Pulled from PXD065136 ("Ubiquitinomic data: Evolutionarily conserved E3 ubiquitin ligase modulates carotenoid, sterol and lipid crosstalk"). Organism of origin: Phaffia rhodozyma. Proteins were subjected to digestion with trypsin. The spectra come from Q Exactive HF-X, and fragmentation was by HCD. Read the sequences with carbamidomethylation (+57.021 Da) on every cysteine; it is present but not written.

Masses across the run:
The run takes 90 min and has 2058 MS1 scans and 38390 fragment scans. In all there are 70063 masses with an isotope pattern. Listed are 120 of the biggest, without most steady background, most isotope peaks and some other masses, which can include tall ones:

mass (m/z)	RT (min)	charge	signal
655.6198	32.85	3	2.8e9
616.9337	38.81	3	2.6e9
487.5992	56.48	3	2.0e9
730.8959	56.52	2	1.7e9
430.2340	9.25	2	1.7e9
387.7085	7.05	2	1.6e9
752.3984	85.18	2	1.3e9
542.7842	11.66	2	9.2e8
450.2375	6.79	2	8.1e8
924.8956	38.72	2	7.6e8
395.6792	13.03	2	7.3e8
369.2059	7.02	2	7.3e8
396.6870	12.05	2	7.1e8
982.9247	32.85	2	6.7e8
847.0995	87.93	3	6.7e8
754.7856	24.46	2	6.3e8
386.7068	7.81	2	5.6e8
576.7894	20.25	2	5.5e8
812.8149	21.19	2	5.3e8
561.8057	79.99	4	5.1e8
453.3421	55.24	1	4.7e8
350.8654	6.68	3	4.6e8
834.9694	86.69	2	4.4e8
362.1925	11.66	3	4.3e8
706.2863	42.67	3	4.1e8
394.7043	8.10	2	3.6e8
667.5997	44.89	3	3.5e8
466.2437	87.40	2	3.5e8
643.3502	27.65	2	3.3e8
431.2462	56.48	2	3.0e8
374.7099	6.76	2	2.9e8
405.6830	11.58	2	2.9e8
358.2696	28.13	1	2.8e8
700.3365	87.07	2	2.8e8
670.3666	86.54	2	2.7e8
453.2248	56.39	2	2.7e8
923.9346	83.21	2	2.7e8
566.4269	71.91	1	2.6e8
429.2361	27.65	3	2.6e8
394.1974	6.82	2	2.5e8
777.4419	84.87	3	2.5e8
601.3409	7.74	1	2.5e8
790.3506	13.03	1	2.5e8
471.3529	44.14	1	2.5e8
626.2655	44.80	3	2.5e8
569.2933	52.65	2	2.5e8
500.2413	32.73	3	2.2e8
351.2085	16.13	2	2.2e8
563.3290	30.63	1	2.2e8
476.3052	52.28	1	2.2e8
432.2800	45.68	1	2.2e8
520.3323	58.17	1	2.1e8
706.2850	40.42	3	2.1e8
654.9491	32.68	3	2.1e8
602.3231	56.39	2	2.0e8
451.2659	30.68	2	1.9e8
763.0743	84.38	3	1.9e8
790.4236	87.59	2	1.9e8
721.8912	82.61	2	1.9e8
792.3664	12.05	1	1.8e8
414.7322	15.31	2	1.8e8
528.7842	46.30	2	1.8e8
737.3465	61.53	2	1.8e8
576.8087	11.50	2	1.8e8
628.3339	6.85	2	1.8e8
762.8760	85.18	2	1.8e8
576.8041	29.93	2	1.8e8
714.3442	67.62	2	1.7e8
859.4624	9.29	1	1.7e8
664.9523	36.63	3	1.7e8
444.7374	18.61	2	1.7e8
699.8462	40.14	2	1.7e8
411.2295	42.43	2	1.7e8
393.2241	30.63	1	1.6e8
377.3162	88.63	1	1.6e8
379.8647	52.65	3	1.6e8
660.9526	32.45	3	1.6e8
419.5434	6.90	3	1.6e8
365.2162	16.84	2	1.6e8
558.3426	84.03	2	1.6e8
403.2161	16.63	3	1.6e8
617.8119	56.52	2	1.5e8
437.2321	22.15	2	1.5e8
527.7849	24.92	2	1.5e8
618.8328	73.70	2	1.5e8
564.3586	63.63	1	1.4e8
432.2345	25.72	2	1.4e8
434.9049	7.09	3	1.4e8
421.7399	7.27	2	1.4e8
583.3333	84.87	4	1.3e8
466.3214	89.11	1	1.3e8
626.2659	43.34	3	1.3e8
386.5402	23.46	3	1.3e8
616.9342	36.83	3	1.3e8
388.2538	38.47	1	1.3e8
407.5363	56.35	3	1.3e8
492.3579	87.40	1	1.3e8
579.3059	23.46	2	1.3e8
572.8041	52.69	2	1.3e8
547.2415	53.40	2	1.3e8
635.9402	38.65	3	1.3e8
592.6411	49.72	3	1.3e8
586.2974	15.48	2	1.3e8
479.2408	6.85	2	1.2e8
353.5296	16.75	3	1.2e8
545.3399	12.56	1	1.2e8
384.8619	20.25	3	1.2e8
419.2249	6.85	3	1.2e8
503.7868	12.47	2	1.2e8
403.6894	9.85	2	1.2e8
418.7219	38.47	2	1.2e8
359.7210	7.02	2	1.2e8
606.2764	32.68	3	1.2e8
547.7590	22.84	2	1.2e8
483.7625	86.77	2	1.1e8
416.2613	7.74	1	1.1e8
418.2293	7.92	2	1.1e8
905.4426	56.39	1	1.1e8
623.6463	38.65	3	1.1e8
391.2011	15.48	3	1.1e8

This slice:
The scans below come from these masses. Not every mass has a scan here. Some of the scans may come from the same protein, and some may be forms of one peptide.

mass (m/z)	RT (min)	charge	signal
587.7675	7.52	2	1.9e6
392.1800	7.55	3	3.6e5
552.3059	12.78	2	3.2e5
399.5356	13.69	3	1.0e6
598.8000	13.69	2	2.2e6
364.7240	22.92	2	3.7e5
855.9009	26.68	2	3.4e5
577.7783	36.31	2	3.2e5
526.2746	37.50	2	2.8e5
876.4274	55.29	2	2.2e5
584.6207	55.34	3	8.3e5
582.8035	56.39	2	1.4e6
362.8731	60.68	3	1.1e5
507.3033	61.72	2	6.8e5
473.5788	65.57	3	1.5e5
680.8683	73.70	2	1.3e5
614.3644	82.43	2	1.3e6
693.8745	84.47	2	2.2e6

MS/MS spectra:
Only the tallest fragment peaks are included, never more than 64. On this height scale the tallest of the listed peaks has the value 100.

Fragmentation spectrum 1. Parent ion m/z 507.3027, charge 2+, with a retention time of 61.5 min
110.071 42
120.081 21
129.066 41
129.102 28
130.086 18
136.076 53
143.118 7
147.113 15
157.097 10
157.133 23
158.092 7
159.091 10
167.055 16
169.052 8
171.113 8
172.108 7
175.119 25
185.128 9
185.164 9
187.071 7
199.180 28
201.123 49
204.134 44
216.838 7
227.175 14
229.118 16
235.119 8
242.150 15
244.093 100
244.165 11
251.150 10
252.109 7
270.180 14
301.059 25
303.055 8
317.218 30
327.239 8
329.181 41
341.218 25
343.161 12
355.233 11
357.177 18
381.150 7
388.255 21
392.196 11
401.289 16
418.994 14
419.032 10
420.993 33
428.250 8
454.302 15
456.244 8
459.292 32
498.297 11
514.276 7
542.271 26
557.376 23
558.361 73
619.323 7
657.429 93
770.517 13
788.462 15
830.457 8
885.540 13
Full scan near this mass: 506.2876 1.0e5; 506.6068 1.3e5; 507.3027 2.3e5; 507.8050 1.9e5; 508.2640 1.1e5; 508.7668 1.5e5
Rank 1: GADIVVAAIGK
Assignment confidence: 99%
Other possibilities: none close
Source protein: C-1-tetrahydrofolate synthase, cytoplasmic (A0A0F7SN47, Phaffia rhodozyma)
Fragment assignments:
147.113 y1
204.134 y2
317.218 y3
388.255 y4
459.292 y5
558.361 y6
657.429 y7
770.517 y8
885.540 y9
129.066 b2
244.093 b3
357.177 b4
456.244 b5
129.102 y1-H2O
130.086 y1-NH3
329.181 a4
428.250 a5
498.297 p-H2O++
242.150 internal VAA
270.180 internal VVA
341.218 internal VVAA
355.233 internal VAAI

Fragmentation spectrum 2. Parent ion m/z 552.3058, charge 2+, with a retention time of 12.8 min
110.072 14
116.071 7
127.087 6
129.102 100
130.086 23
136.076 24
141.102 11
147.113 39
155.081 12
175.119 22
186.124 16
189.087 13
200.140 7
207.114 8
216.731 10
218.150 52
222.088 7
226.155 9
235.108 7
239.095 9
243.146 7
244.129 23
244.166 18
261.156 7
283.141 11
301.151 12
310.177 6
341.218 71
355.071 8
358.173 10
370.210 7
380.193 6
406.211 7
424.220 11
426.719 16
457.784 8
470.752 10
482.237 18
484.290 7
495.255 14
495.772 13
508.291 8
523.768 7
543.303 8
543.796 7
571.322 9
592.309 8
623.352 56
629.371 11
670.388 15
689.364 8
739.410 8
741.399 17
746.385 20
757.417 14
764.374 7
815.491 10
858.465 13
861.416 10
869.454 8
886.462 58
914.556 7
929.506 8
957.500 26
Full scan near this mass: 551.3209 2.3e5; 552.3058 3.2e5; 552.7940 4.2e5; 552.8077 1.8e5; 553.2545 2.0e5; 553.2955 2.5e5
Rank 1: RVVESVSEAK
Assignment confidence: 99%
Other possibilities: none close
Source protein: C-1-tetrahydrofolate synthase, cytoplasmic (A0A0F7SN47, Phaffia rhodozyma)
Fragment assignments:
147.113 y1
218.150 y2
484.290 b4
571.322 b5
670.388 b6
757.417 b7
886.462 b8
957.500 b9
129.102 y1-H2O
130.086 y1-NH3
200.140 y2-H2O
739.410 b7-H2O
370.210 b7-H2O++
858.465 a8
929.506 a9
543.303 p-H2O++
543.796 p-NH3++

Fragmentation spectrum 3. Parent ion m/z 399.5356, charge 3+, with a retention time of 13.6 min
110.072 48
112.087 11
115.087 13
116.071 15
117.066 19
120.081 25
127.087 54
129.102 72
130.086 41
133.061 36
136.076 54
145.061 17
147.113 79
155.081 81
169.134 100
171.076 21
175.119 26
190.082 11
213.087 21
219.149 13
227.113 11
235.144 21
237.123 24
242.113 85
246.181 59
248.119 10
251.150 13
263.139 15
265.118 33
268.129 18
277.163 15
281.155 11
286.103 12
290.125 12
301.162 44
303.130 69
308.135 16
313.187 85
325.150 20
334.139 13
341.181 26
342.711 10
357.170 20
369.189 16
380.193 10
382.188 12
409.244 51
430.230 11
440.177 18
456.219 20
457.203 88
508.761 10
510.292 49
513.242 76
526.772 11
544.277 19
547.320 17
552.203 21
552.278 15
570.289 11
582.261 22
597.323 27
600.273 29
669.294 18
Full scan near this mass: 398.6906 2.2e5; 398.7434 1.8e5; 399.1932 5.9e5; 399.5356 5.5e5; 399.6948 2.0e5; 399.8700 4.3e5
Rank 1: GSRPDSSTYVK
Assignment confidence: 99%
Other possibilities: none close
Source protein: C-1-tetrahydrofolate synthase, cytoplasmic (A0A0F7SN47, Phaffia rhodozyma)
Fragment assignments:
147.113 y1
246.181 y2
409.244 y3
510.292 y4
597.323 y5
526.772 y9++
570.289 y10++
145.061 b2
301.162 b3
513.242 b5
600.273 b6
129.102 y1-H2O
130.086 y1-NH3
248.119 b5-H2O++
582.261 b6-H2O
669.294 b7-H2O
117.066 a2
369.189 internal RPD
456.219 internal SRPD
112.087 Imm-R-NH3
136.076 Imm-Y

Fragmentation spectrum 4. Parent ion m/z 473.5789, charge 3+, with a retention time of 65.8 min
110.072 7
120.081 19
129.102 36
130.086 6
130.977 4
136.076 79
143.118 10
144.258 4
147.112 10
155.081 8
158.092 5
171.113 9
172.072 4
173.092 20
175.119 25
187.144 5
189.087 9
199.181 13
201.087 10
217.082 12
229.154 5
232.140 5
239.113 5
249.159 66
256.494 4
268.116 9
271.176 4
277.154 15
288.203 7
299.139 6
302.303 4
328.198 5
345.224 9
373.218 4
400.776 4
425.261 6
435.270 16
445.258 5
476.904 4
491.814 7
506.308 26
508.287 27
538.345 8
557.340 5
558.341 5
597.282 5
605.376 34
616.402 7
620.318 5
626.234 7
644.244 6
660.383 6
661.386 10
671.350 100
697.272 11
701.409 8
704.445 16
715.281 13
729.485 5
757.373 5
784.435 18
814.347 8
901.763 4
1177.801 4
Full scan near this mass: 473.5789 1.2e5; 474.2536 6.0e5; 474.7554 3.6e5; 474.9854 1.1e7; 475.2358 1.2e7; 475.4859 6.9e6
Rank 1: THSGCTAVVAFLR
Assignment confidence: 99%
Other possibilities: none close
Source protein: Protein phosphatase (A0A0F7STJ1, Phaffia rhodozyma)
Fragment assignments:
175.119 y1
288.203 y2
435.270 y3
506.308 y4
605.376 y5
704.445 y6
239.113 b2
644.244 b6
715.281 b7
814.347 b8
158.092 y1-NH3
271.176 y2-NH3
626.234 b6-H2O
697.272 b7-H2O
110.072 Imm-H
120.081 Imm-F
Another precursor seems to contribute: YLYYLGR (2+, m/z 474.25): y2 232.140, b2 277.154, y3 345.224, y4 508.287, y5 671.350, y6 784.435

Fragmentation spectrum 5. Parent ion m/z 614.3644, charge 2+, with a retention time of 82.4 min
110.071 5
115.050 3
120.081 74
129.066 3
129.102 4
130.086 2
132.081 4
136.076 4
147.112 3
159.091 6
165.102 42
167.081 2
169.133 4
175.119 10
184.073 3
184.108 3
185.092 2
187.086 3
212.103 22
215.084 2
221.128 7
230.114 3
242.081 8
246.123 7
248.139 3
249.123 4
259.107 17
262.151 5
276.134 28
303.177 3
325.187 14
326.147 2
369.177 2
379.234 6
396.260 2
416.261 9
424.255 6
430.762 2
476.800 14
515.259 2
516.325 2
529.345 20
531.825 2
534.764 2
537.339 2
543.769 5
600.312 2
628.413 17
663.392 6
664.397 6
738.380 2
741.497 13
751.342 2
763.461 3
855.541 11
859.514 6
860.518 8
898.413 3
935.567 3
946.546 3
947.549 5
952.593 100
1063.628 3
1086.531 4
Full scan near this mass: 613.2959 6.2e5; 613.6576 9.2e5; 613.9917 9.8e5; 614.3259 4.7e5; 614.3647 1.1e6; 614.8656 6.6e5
Rank 1: FQPNLVILQR
Assignment confidence: 99%
Other possibilities: none close
Source protein: C-1-tetrahydrofolate synthase, cytoplasmic (A0A0F7SN47, Phaffia rhodozyma)
Fragment assignments:
175.119 y1
303.177 y2
416.261 y3
529.345 y4
628.413 y5
741.497 y6
855.541 y7
952.593 y8
476.800 y8++
276.134 b2
600.312 b5
935.567 y8-NH3
1063.628 y9-NH3
259.107 b2-NH3
248.139 a2
184.108 internal PN-CO
212.103 internal PN
325.187 internal PNL
424.255 internal PNLV
537.339 internal PNLVI
120.081 Imm-F

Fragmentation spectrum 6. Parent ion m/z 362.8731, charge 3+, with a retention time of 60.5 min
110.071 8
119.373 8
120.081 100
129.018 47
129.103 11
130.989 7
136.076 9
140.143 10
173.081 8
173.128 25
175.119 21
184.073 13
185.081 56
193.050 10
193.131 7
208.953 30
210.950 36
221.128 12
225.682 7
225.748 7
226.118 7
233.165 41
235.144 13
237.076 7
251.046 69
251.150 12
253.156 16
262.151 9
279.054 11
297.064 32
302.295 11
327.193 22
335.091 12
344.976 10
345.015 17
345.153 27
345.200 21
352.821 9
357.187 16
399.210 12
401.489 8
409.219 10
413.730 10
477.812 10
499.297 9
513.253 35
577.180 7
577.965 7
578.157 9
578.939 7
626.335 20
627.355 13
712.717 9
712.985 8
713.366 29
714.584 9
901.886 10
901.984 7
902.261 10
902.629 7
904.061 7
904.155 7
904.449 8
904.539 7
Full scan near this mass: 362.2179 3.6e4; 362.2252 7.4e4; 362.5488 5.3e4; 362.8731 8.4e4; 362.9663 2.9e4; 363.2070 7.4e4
Rank 1: FLLSLNSHR
Assignment confidence: 99%
Other possibilities: none close
Source protein: Uncharacterized protein (A0A0F7SM83, Phaffia rhodozyma)
Fragment assignments:
175.119 y1
399.210 y3
513.253 y4
626.335 y5
713.366 y6
357.187 y6++
413.730 y7++
233.165 a2
110.071 Imm-H
120.081 Imm-F

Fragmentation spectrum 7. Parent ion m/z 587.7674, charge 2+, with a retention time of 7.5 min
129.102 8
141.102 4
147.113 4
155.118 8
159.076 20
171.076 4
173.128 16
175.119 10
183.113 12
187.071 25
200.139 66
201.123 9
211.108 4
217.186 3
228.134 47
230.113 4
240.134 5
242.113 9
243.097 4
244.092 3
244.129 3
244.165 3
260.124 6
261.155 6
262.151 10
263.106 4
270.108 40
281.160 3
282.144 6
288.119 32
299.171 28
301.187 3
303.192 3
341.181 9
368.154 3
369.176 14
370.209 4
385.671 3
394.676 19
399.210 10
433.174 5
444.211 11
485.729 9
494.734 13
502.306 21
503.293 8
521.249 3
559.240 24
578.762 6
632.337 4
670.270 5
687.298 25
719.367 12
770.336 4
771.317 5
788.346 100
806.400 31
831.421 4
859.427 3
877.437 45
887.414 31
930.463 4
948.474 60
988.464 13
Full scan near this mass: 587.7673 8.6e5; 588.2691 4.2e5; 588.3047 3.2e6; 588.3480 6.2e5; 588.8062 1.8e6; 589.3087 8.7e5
Rank 1: DATVTQCHSR
Assignment confidence: 99%
Other possibilities: none close
Source protein: C-1-tetrahydrofolate synthase, cytoplasmic (A0A0F7SN47, Phaffia rhodozyma)
Fragment assignments:
175.119 y1
262.151 y2
399.210 y3
559.240 y4
687.298 y5
788.346 y6
394.676 y6++
887.414 y7
444.211 y7++
988.464 y8
494.734 y8++
187.071 b2
288.119 b3
670.270 y5-NH3
770.336 y6-H2O
771.317 y6-NH3
385.671 y6-H2O++
485.729 y8-H2O++
521.249 y9-H2O++
270.108 b3-H2O
369.176 b4-H2O
159.076 a2
260.124 a3
578.762 p-H2O++
173.128 internal TV-CO
183.113 internal TV-H2O
201.123 internal TV
230.113 internal TQ

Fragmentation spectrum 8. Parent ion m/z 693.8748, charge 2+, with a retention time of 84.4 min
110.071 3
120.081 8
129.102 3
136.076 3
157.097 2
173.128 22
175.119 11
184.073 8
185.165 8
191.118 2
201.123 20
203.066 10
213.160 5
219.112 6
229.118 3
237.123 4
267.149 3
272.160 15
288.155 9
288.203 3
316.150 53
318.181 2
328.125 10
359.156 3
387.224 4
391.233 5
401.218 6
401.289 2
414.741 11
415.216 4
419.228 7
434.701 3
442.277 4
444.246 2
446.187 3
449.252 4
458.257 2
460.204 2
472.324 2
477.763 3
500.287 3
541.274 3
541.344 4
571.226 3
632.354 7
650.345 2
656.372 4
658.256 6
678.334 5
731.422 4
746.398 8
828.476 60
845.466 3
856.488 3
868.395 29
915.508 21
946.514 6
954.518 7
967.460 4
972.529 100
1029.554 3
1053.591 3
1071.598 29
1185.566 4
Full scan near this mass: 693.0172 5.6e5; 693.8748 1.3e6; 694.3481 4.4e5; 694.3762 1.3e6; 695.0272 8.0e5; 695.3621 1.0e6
Rank 1: SDIVGSPVCALLR
Assignment confidence: 99%
Other possibilities: none close
Source protein: C-1-tetrahydrofolate synthase, cytoplasmic (A0A0F7SN47, Phaffia rhodozyma)
Fragment assignments:
175.119 y1
288.203 y2
401.289 y3
472.324 y4
632.354 y5
731.422 y6
828.476 y7
414.741 y7++
915.508 y8
458.257 y8++
972.529 y9
1071.598 y10
203.066 b2
316.150 b3
415.216 b4
449.252 y8-H2O++
954.518 y9-H2O
477.763 y9-H2O++
1053.591 y10-H2O
288.155 a3
387.224 a4
129.102 internal VG-CO
157.097 internal VG
185.165 internal IV-CO
201.123 internal DI-CO
213.160 internal IV
229.118 internal DI

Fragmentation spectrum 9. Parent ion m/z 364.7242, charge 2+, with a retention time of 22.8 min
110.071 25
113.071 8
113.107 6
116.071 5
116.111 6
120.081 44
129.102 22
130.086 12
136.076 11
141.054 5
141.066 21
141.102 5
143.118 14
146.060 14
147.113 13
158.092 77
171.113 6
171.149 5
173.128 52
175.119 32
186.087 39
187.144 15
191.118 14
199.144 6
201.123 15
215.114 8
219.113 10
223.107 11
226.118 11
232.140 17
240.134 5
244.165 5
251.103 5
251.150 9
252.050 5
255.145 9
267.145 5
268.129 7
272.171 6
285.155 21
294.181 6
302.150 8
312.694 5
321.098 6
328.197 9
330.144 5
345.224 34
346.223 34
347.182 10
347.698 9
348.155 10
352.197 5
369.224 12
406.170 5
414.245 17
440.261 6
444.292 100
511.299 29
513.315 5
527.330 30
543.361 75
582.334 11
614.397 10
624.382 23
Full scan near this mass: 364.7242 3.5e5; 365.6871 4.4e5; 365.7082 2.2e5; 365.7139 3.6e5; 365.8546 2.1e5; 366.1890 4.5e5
Rank 1: NAVVLGR
Assignment confidence: 99%
Other possibilities: none close
Source protein: C-1-tetrahydrofolate synthase, cytoplasmic (A0A0F7SN47, Phaffia rhodozyma)
Fragment assignments:
175.119 y1
232.140 y2
345.224 y3
444.292 y4
543.361 y5
614.397 y6
186.087 b2
285.155 b3
215.114 y2-NH3
328.197 y3-NH3
267.145 b3-H2O
268.129 b3-NH3
158.092 a2
143.118 internal AV-CO
171.113 internal AV
171.149 internal VV-CO
199.144 internal VV

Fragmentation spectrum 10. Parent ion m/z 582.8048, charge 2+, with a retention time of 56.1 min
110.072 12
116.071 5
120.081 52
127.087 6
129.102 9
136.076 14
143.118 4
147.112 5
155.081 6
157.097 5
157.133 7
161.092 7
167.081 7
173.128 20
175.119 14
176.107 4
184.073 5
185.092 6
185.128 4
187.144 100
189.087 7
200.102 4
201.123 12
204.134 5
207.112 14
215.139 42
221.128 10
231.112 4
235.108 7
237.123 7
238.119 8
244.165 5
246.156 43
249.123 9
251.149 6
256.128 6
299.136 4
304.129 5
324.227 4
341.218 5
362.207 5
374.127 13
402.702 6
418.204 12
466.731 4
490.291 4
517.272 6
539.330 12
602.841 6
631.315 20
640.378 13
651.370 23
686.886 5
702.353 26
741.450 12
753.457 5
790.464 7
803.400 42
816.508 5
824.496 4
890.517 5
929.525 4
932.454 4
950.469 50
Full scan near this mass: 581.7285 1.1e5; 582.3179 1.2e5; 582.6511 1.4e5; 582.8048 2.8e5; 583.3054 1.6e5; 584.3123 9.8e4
Rank 1: TLFTANVGDAR
Assignment confidence: 99%
Other possibilities: none close
Source protein: Protein phosphatase (A0A0F7STJ1, Phaffia rhodozyma)
Fragment assignments:
175.119 y1
246.156 y2
418.204 y4
517.272 y5
631.315 y6
702.353 y7
803.400 y8
950.469 y9
215.139 b2
362.207 b3
932.454 y9-H2O
466.731 y9-H2O++
187.144 a2
129.102 internal VG-CO
157.097 internal VG
221.128 internal FT-CO
231.112 internal FT-H2O
249.123 internal FT
120.081 Imm-F

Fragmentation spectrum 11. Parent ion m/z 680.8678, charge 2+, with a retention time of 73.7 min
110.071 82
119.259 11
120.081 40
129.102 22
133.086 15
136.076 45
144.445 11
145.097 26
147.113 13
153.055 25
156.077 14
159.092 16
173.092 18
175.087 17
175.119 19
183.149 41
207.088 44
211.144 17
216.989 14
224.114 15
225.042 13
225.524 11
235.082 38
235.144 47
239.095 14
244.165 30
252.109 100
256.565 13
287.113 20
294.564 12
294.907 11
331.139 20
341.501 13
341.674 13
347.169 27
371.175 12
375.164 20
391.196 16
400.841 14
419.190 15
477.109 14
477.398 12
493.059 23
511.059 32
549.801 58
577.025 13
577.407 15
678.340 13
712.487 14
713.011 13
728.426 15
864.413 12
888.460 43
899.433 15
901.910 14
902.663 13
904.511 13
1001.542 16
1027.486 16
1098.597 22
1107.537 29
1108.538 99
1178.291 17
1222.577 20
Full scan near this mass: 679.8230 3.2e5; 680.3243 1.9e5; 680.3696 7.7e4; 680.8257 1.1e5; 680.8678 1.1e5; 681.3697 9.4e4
Rank 1: YVPLCGVTNLPK
Assignment confidence: 99%
Other possibilities: none close
Source protein: Oxysterol-binding protein (A0A0F7SHK6, Phaffia rhodozyma)
Fragment assignments:
147.113 y1
244.165 y2
728.426 y7
888.460 y8
1001.542 y9
1098.597 y10
549.801 y10++
129.102 y1-H2O
235.144 a2
136.076 Imm-Y

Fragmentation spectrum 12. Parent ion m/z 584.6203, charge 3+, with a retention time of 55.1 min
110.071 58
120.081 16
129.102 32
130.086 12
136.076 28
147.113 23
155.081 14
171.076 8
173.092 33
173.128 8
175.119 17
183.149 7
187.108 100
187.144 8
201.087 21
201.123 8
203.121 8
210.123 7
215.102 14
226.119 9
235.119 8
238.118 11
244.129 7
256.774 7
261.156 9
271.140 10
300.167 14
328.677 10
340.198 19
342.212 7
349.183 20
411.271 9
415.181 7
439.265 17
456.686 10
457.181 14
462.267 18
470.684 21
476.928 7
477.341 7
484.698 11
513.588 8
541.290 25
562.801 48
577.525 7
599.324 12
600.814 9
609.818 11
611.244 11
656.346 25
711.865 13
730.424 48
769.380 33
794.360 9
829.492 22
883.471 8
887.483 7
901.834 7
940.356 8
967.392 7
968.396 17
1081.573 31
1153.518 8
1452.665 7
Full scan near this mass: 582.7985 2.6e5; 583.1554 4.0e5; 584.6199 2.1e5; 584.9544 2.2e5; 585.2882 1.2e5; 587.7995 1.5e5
Rank 1: DVDGFHPTNIGHLSSR
Assignment confidence: 99%
Other possibilities: none close
Source protein: C-1-tetrahydrofolate synthase, cytoplasmic (A0A0F7SN47, Phaffia rhodozyma)
Fragment assignments:
175.119 y1
349.183 y3
462.267 y4
599.324 y5
300.167 y5++
656.346 y6
328.677 y6++
883.471 y8
1081.573 y10
541.290 y10++
609.818 y11++
711.865 y13++
769.380 y14++
215.102 b2
1153.518 b11
600.814 y11-H2O++
187.108 a2
173.128 internal LS-CO
201.123 internal LS
235.119 internal HP
457.181 internal DGFH
110.071 Imm-H
120.081 Imm-F

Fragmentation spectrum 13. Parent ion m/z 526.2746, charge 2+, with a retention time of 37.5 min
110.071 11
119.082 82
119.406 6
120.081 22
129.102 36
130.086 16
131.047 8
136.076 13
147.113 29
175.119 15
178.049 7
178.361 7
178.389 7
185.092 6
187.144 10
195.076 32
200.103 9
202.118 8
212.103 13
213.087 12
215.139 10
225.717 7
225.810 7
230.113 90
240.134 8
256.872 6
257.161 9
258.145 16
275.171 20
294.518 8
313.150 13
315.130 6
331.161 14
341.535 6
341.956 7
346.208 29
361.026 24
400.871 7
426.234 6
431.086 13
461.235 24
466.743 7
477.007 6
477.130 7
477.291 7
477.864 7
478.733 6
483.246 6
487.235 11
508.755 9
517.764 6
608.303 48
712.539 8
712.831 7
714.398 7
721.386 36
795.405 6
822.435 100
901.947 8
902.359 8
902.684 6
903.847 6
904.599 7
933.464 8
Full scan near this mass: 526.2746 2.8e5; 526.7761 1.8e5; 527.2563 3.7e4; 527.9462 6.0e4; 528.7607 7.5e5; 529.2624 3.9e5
Rank 1: TQTLFDAQK
Assignment confidence: 99%
Other possibilities: none close
Source protein: Oxysterol-binding protein (A0A0F7SHK6, Phaffia rhodozyma)
Fragment assignments:
147.113 y1
275.171 y2
346.208 y3
461.235 y4
608.303 y5
721.386 y6
822.435 y7
230.113 b2
331.161 b3
129.102 y1-H2O
130.086 y1-NH3
257.161 y2-H2O
258.145 y2-NH3
933.464 y8-NH3
466.743 y8-H2O++
212.103 b2-H2O
213.087 b2-NH3
313.150 b3-H2O
426.234 b4-H2O
202.118 a2
517.764 p-NH3++
187.144 internal TL-CO
200.103 internal AQ
215.139 internal TL
315.130 internal DAQ
120.081 Imm-F

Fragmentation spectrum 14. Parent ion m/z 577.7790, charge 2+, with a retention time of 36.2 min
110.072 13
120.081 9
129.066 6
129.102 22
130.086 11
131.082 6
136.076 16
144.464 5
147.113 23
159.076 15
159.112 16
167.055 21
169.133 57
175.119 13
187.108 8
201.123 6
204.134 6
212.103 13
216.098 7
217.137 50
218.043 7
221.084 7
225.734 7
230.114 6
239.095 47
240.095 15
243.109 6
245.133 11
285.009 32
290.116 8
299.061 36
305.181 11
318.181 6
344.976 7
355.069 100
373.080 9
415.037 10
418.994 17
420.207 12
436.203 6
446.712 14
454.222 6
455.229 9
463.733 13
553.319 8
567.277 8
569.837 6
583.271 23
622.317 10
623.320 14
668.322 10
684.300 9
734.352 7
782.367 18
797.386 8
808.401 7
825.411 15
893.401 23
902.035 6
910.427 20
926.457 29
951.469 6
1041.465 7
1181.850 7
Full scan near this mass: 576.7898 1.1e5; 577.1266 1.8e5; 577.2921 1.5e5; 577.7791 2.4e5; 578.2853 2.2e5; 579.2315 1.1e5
Rank 1: LMQNTFDSAK
Assignment confidence: 99%
Other possibilities: none close
Source protein: C-1-tetrahydrofolate synthase, cytoplasmic (A0A0F7SN47, Phaffia rhodozyma)
Fragment assignments:
147.113 y1
305.181 y3
420.207 y4
567.277 y5
668.322 y6
782.367 y7
910.427 y8
1041.465 y9
245.133 b2
129.102 y1-H2O
130.086 y1-NH3
201.123 y2-NH3
893.401 y8-NH3
446.712 y8-H2O++
217.137 a2
120.081 Imm-F

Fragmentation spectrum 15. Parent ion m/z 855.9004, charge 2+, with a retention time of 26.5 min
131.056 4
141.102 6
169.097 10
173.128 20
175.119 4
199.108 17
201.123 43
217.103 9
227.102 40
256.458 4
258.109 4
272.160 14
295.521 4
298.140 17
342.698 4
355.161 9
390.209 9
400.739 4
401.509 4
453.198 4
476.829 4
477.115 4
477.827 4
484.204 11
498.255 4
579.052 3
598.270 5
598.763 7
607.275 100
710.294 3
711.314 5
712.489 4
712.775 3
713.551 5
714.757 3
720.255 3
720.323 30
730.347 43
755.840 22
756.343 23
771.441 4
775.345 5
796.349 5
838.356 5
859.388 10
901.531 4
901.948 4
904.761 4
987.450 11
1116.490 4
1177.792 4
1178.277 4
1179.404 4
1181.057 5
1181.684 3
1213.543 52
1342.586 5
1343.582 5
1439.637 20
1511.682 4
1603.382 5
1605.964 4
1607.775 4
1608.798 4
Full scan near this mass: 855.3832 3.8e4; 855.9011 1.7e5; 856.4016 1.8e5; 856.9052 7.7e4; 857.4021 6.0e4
Rank 1: TVAPEPEQEPNESQR
Assignment confidence: 99%
Other possibilities: none close
Source protein: Oxysterol-binding protein (A0A0F7SHK6, Phaffia rhodozyma)
Fragment assignments:
175.119 y1
390.209 y3
730.347 y6
859.388 y7
987.450 y8
1116.490 y9
1213.543 y10
607.275 y10++
1342.586 y11
1439.637 y12
720.323 y12++
755.840 y13++
201.123 b2
272.160 b3
498.255 b5
598.270 y10-H2O++
598.763 y10-NH3++
711.314 y12-H2O++
173.128 a2
141.102 internal AP-CO
169.097 internal AP
199.108 internal PE-CO
227.102 internal PE
258.109 internal EQ
298.140 internal APE
355.161 internal PEQ
453.198 internal PEPE
484.204 internal EPEQ
710.294 internal PEPEQE
756.343 y13++ M+1
1343.582 y11 M+1

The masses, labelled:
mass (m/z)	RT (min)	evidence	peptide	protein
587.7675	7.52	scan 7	DATVTQCHSR	C-1-tetrahydrofolate synthase, cytoplasmic (A0A0F7SN47)
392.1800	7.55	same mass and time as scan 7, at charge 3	DATVTQCHSR	C-1-tetrahydrofolate synthase, cytoplasmic (A0A0F7SN47)
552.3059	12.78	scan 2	RVVESVSEAK	C-1-tetrahydrofolate synthase, cytoplasmic (A0A0F7SN47)
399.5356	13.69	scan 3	GSRPDSSTYVK	C-1-tetrahydrofolate synthase, cytoplasmic (A0A0F7SN47)
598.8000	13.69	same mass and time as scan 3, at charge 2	GSRPDSSTYVK	C-1-tetrahydrofolate synthase, cytoplasmic (A0A0F7SN47)
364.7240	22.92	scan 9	NAVVLGR	C-1-tetrahydrofolate synthase, cytoplasmic (A0A0F7SN47)
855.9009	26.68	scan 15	TVAPEPEQEPNESQR	Oxysterol-binding protein (A0A0F7SHK6)
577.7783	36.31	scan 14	LMQNTFDSAK	C-1-tetrahydrofolate synthase, cytoplasmic (A0A0F7SN47)
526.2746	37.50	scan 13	TQTLFDAQK	Oxysterol-binding protein (A0A0F7SHK6)
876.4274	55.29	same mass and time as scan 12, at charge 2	DVDGFHPTNIGHLSSR	C-1-tetrahydrofolate synthase, cytoplasmic (A0A0F7SN47)
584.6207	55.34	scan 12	DVDGFHPTNIGHLSSR	C-1-tetrahydrofolate synthase, cytoplasmic (A0A0F7SN47)
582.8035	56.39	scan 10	TLFTANVGDAR	Protein phosphatase (A0A0F7STJ1)
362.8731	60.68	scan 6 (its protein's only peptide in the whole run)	FLLSLNSHR	Uncharacterized protein (A0A0F7SM83) (rests on one peptide)
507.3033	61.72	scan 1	GADIVVAAIGK	C-1-tetrahydrofolate synthase, cytoplasmic (A0A0F7SN47)
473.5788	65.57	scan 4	THSGCTAVVAFLR	Protein phosphatase (A0A0F7STJ1)
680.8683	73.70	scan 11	YVPLCGVTNLPK	Oxysterol-binding protein (A0A0F7SHK6)
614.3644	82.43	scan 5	FQPNLVILQR	C-1-tetrahydrofolate synthase, cytoplasmic (A0A0F7SN47)
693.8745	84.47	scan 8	SDIVGSPVCALLR	C-1-tetrahydrofolate synthase, cytoplasmic (A0A0F7SN47)

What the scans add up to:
- Scans 1, 2, 3, 5, 7, 8, 9, 12 and 14: 9 peptides of C-1-tetrahydrofolate synthase, cytoplasmic (A0A0F7SN47, Phaffia rhodozyma). These scans cover residues 52-72, 132-157, 186-205, 208-217, 227-237 and 302-311 of its 986 residues.
- Scans 4 and 10: 2 peptides of Protein phosphatase (A0A0F7STJ1, Phaffia rhodozyma). These scans cover residues 218-230 and 316-326 of its 460 residues.
- Scans 11, 13 and 15: 3 peptides of Oxysterol-binding protein (A0A0F7SHK6, Phaffia rhodozyma). These scans cover residues 312-320, 327-341 and 394-405 of its 489 residues.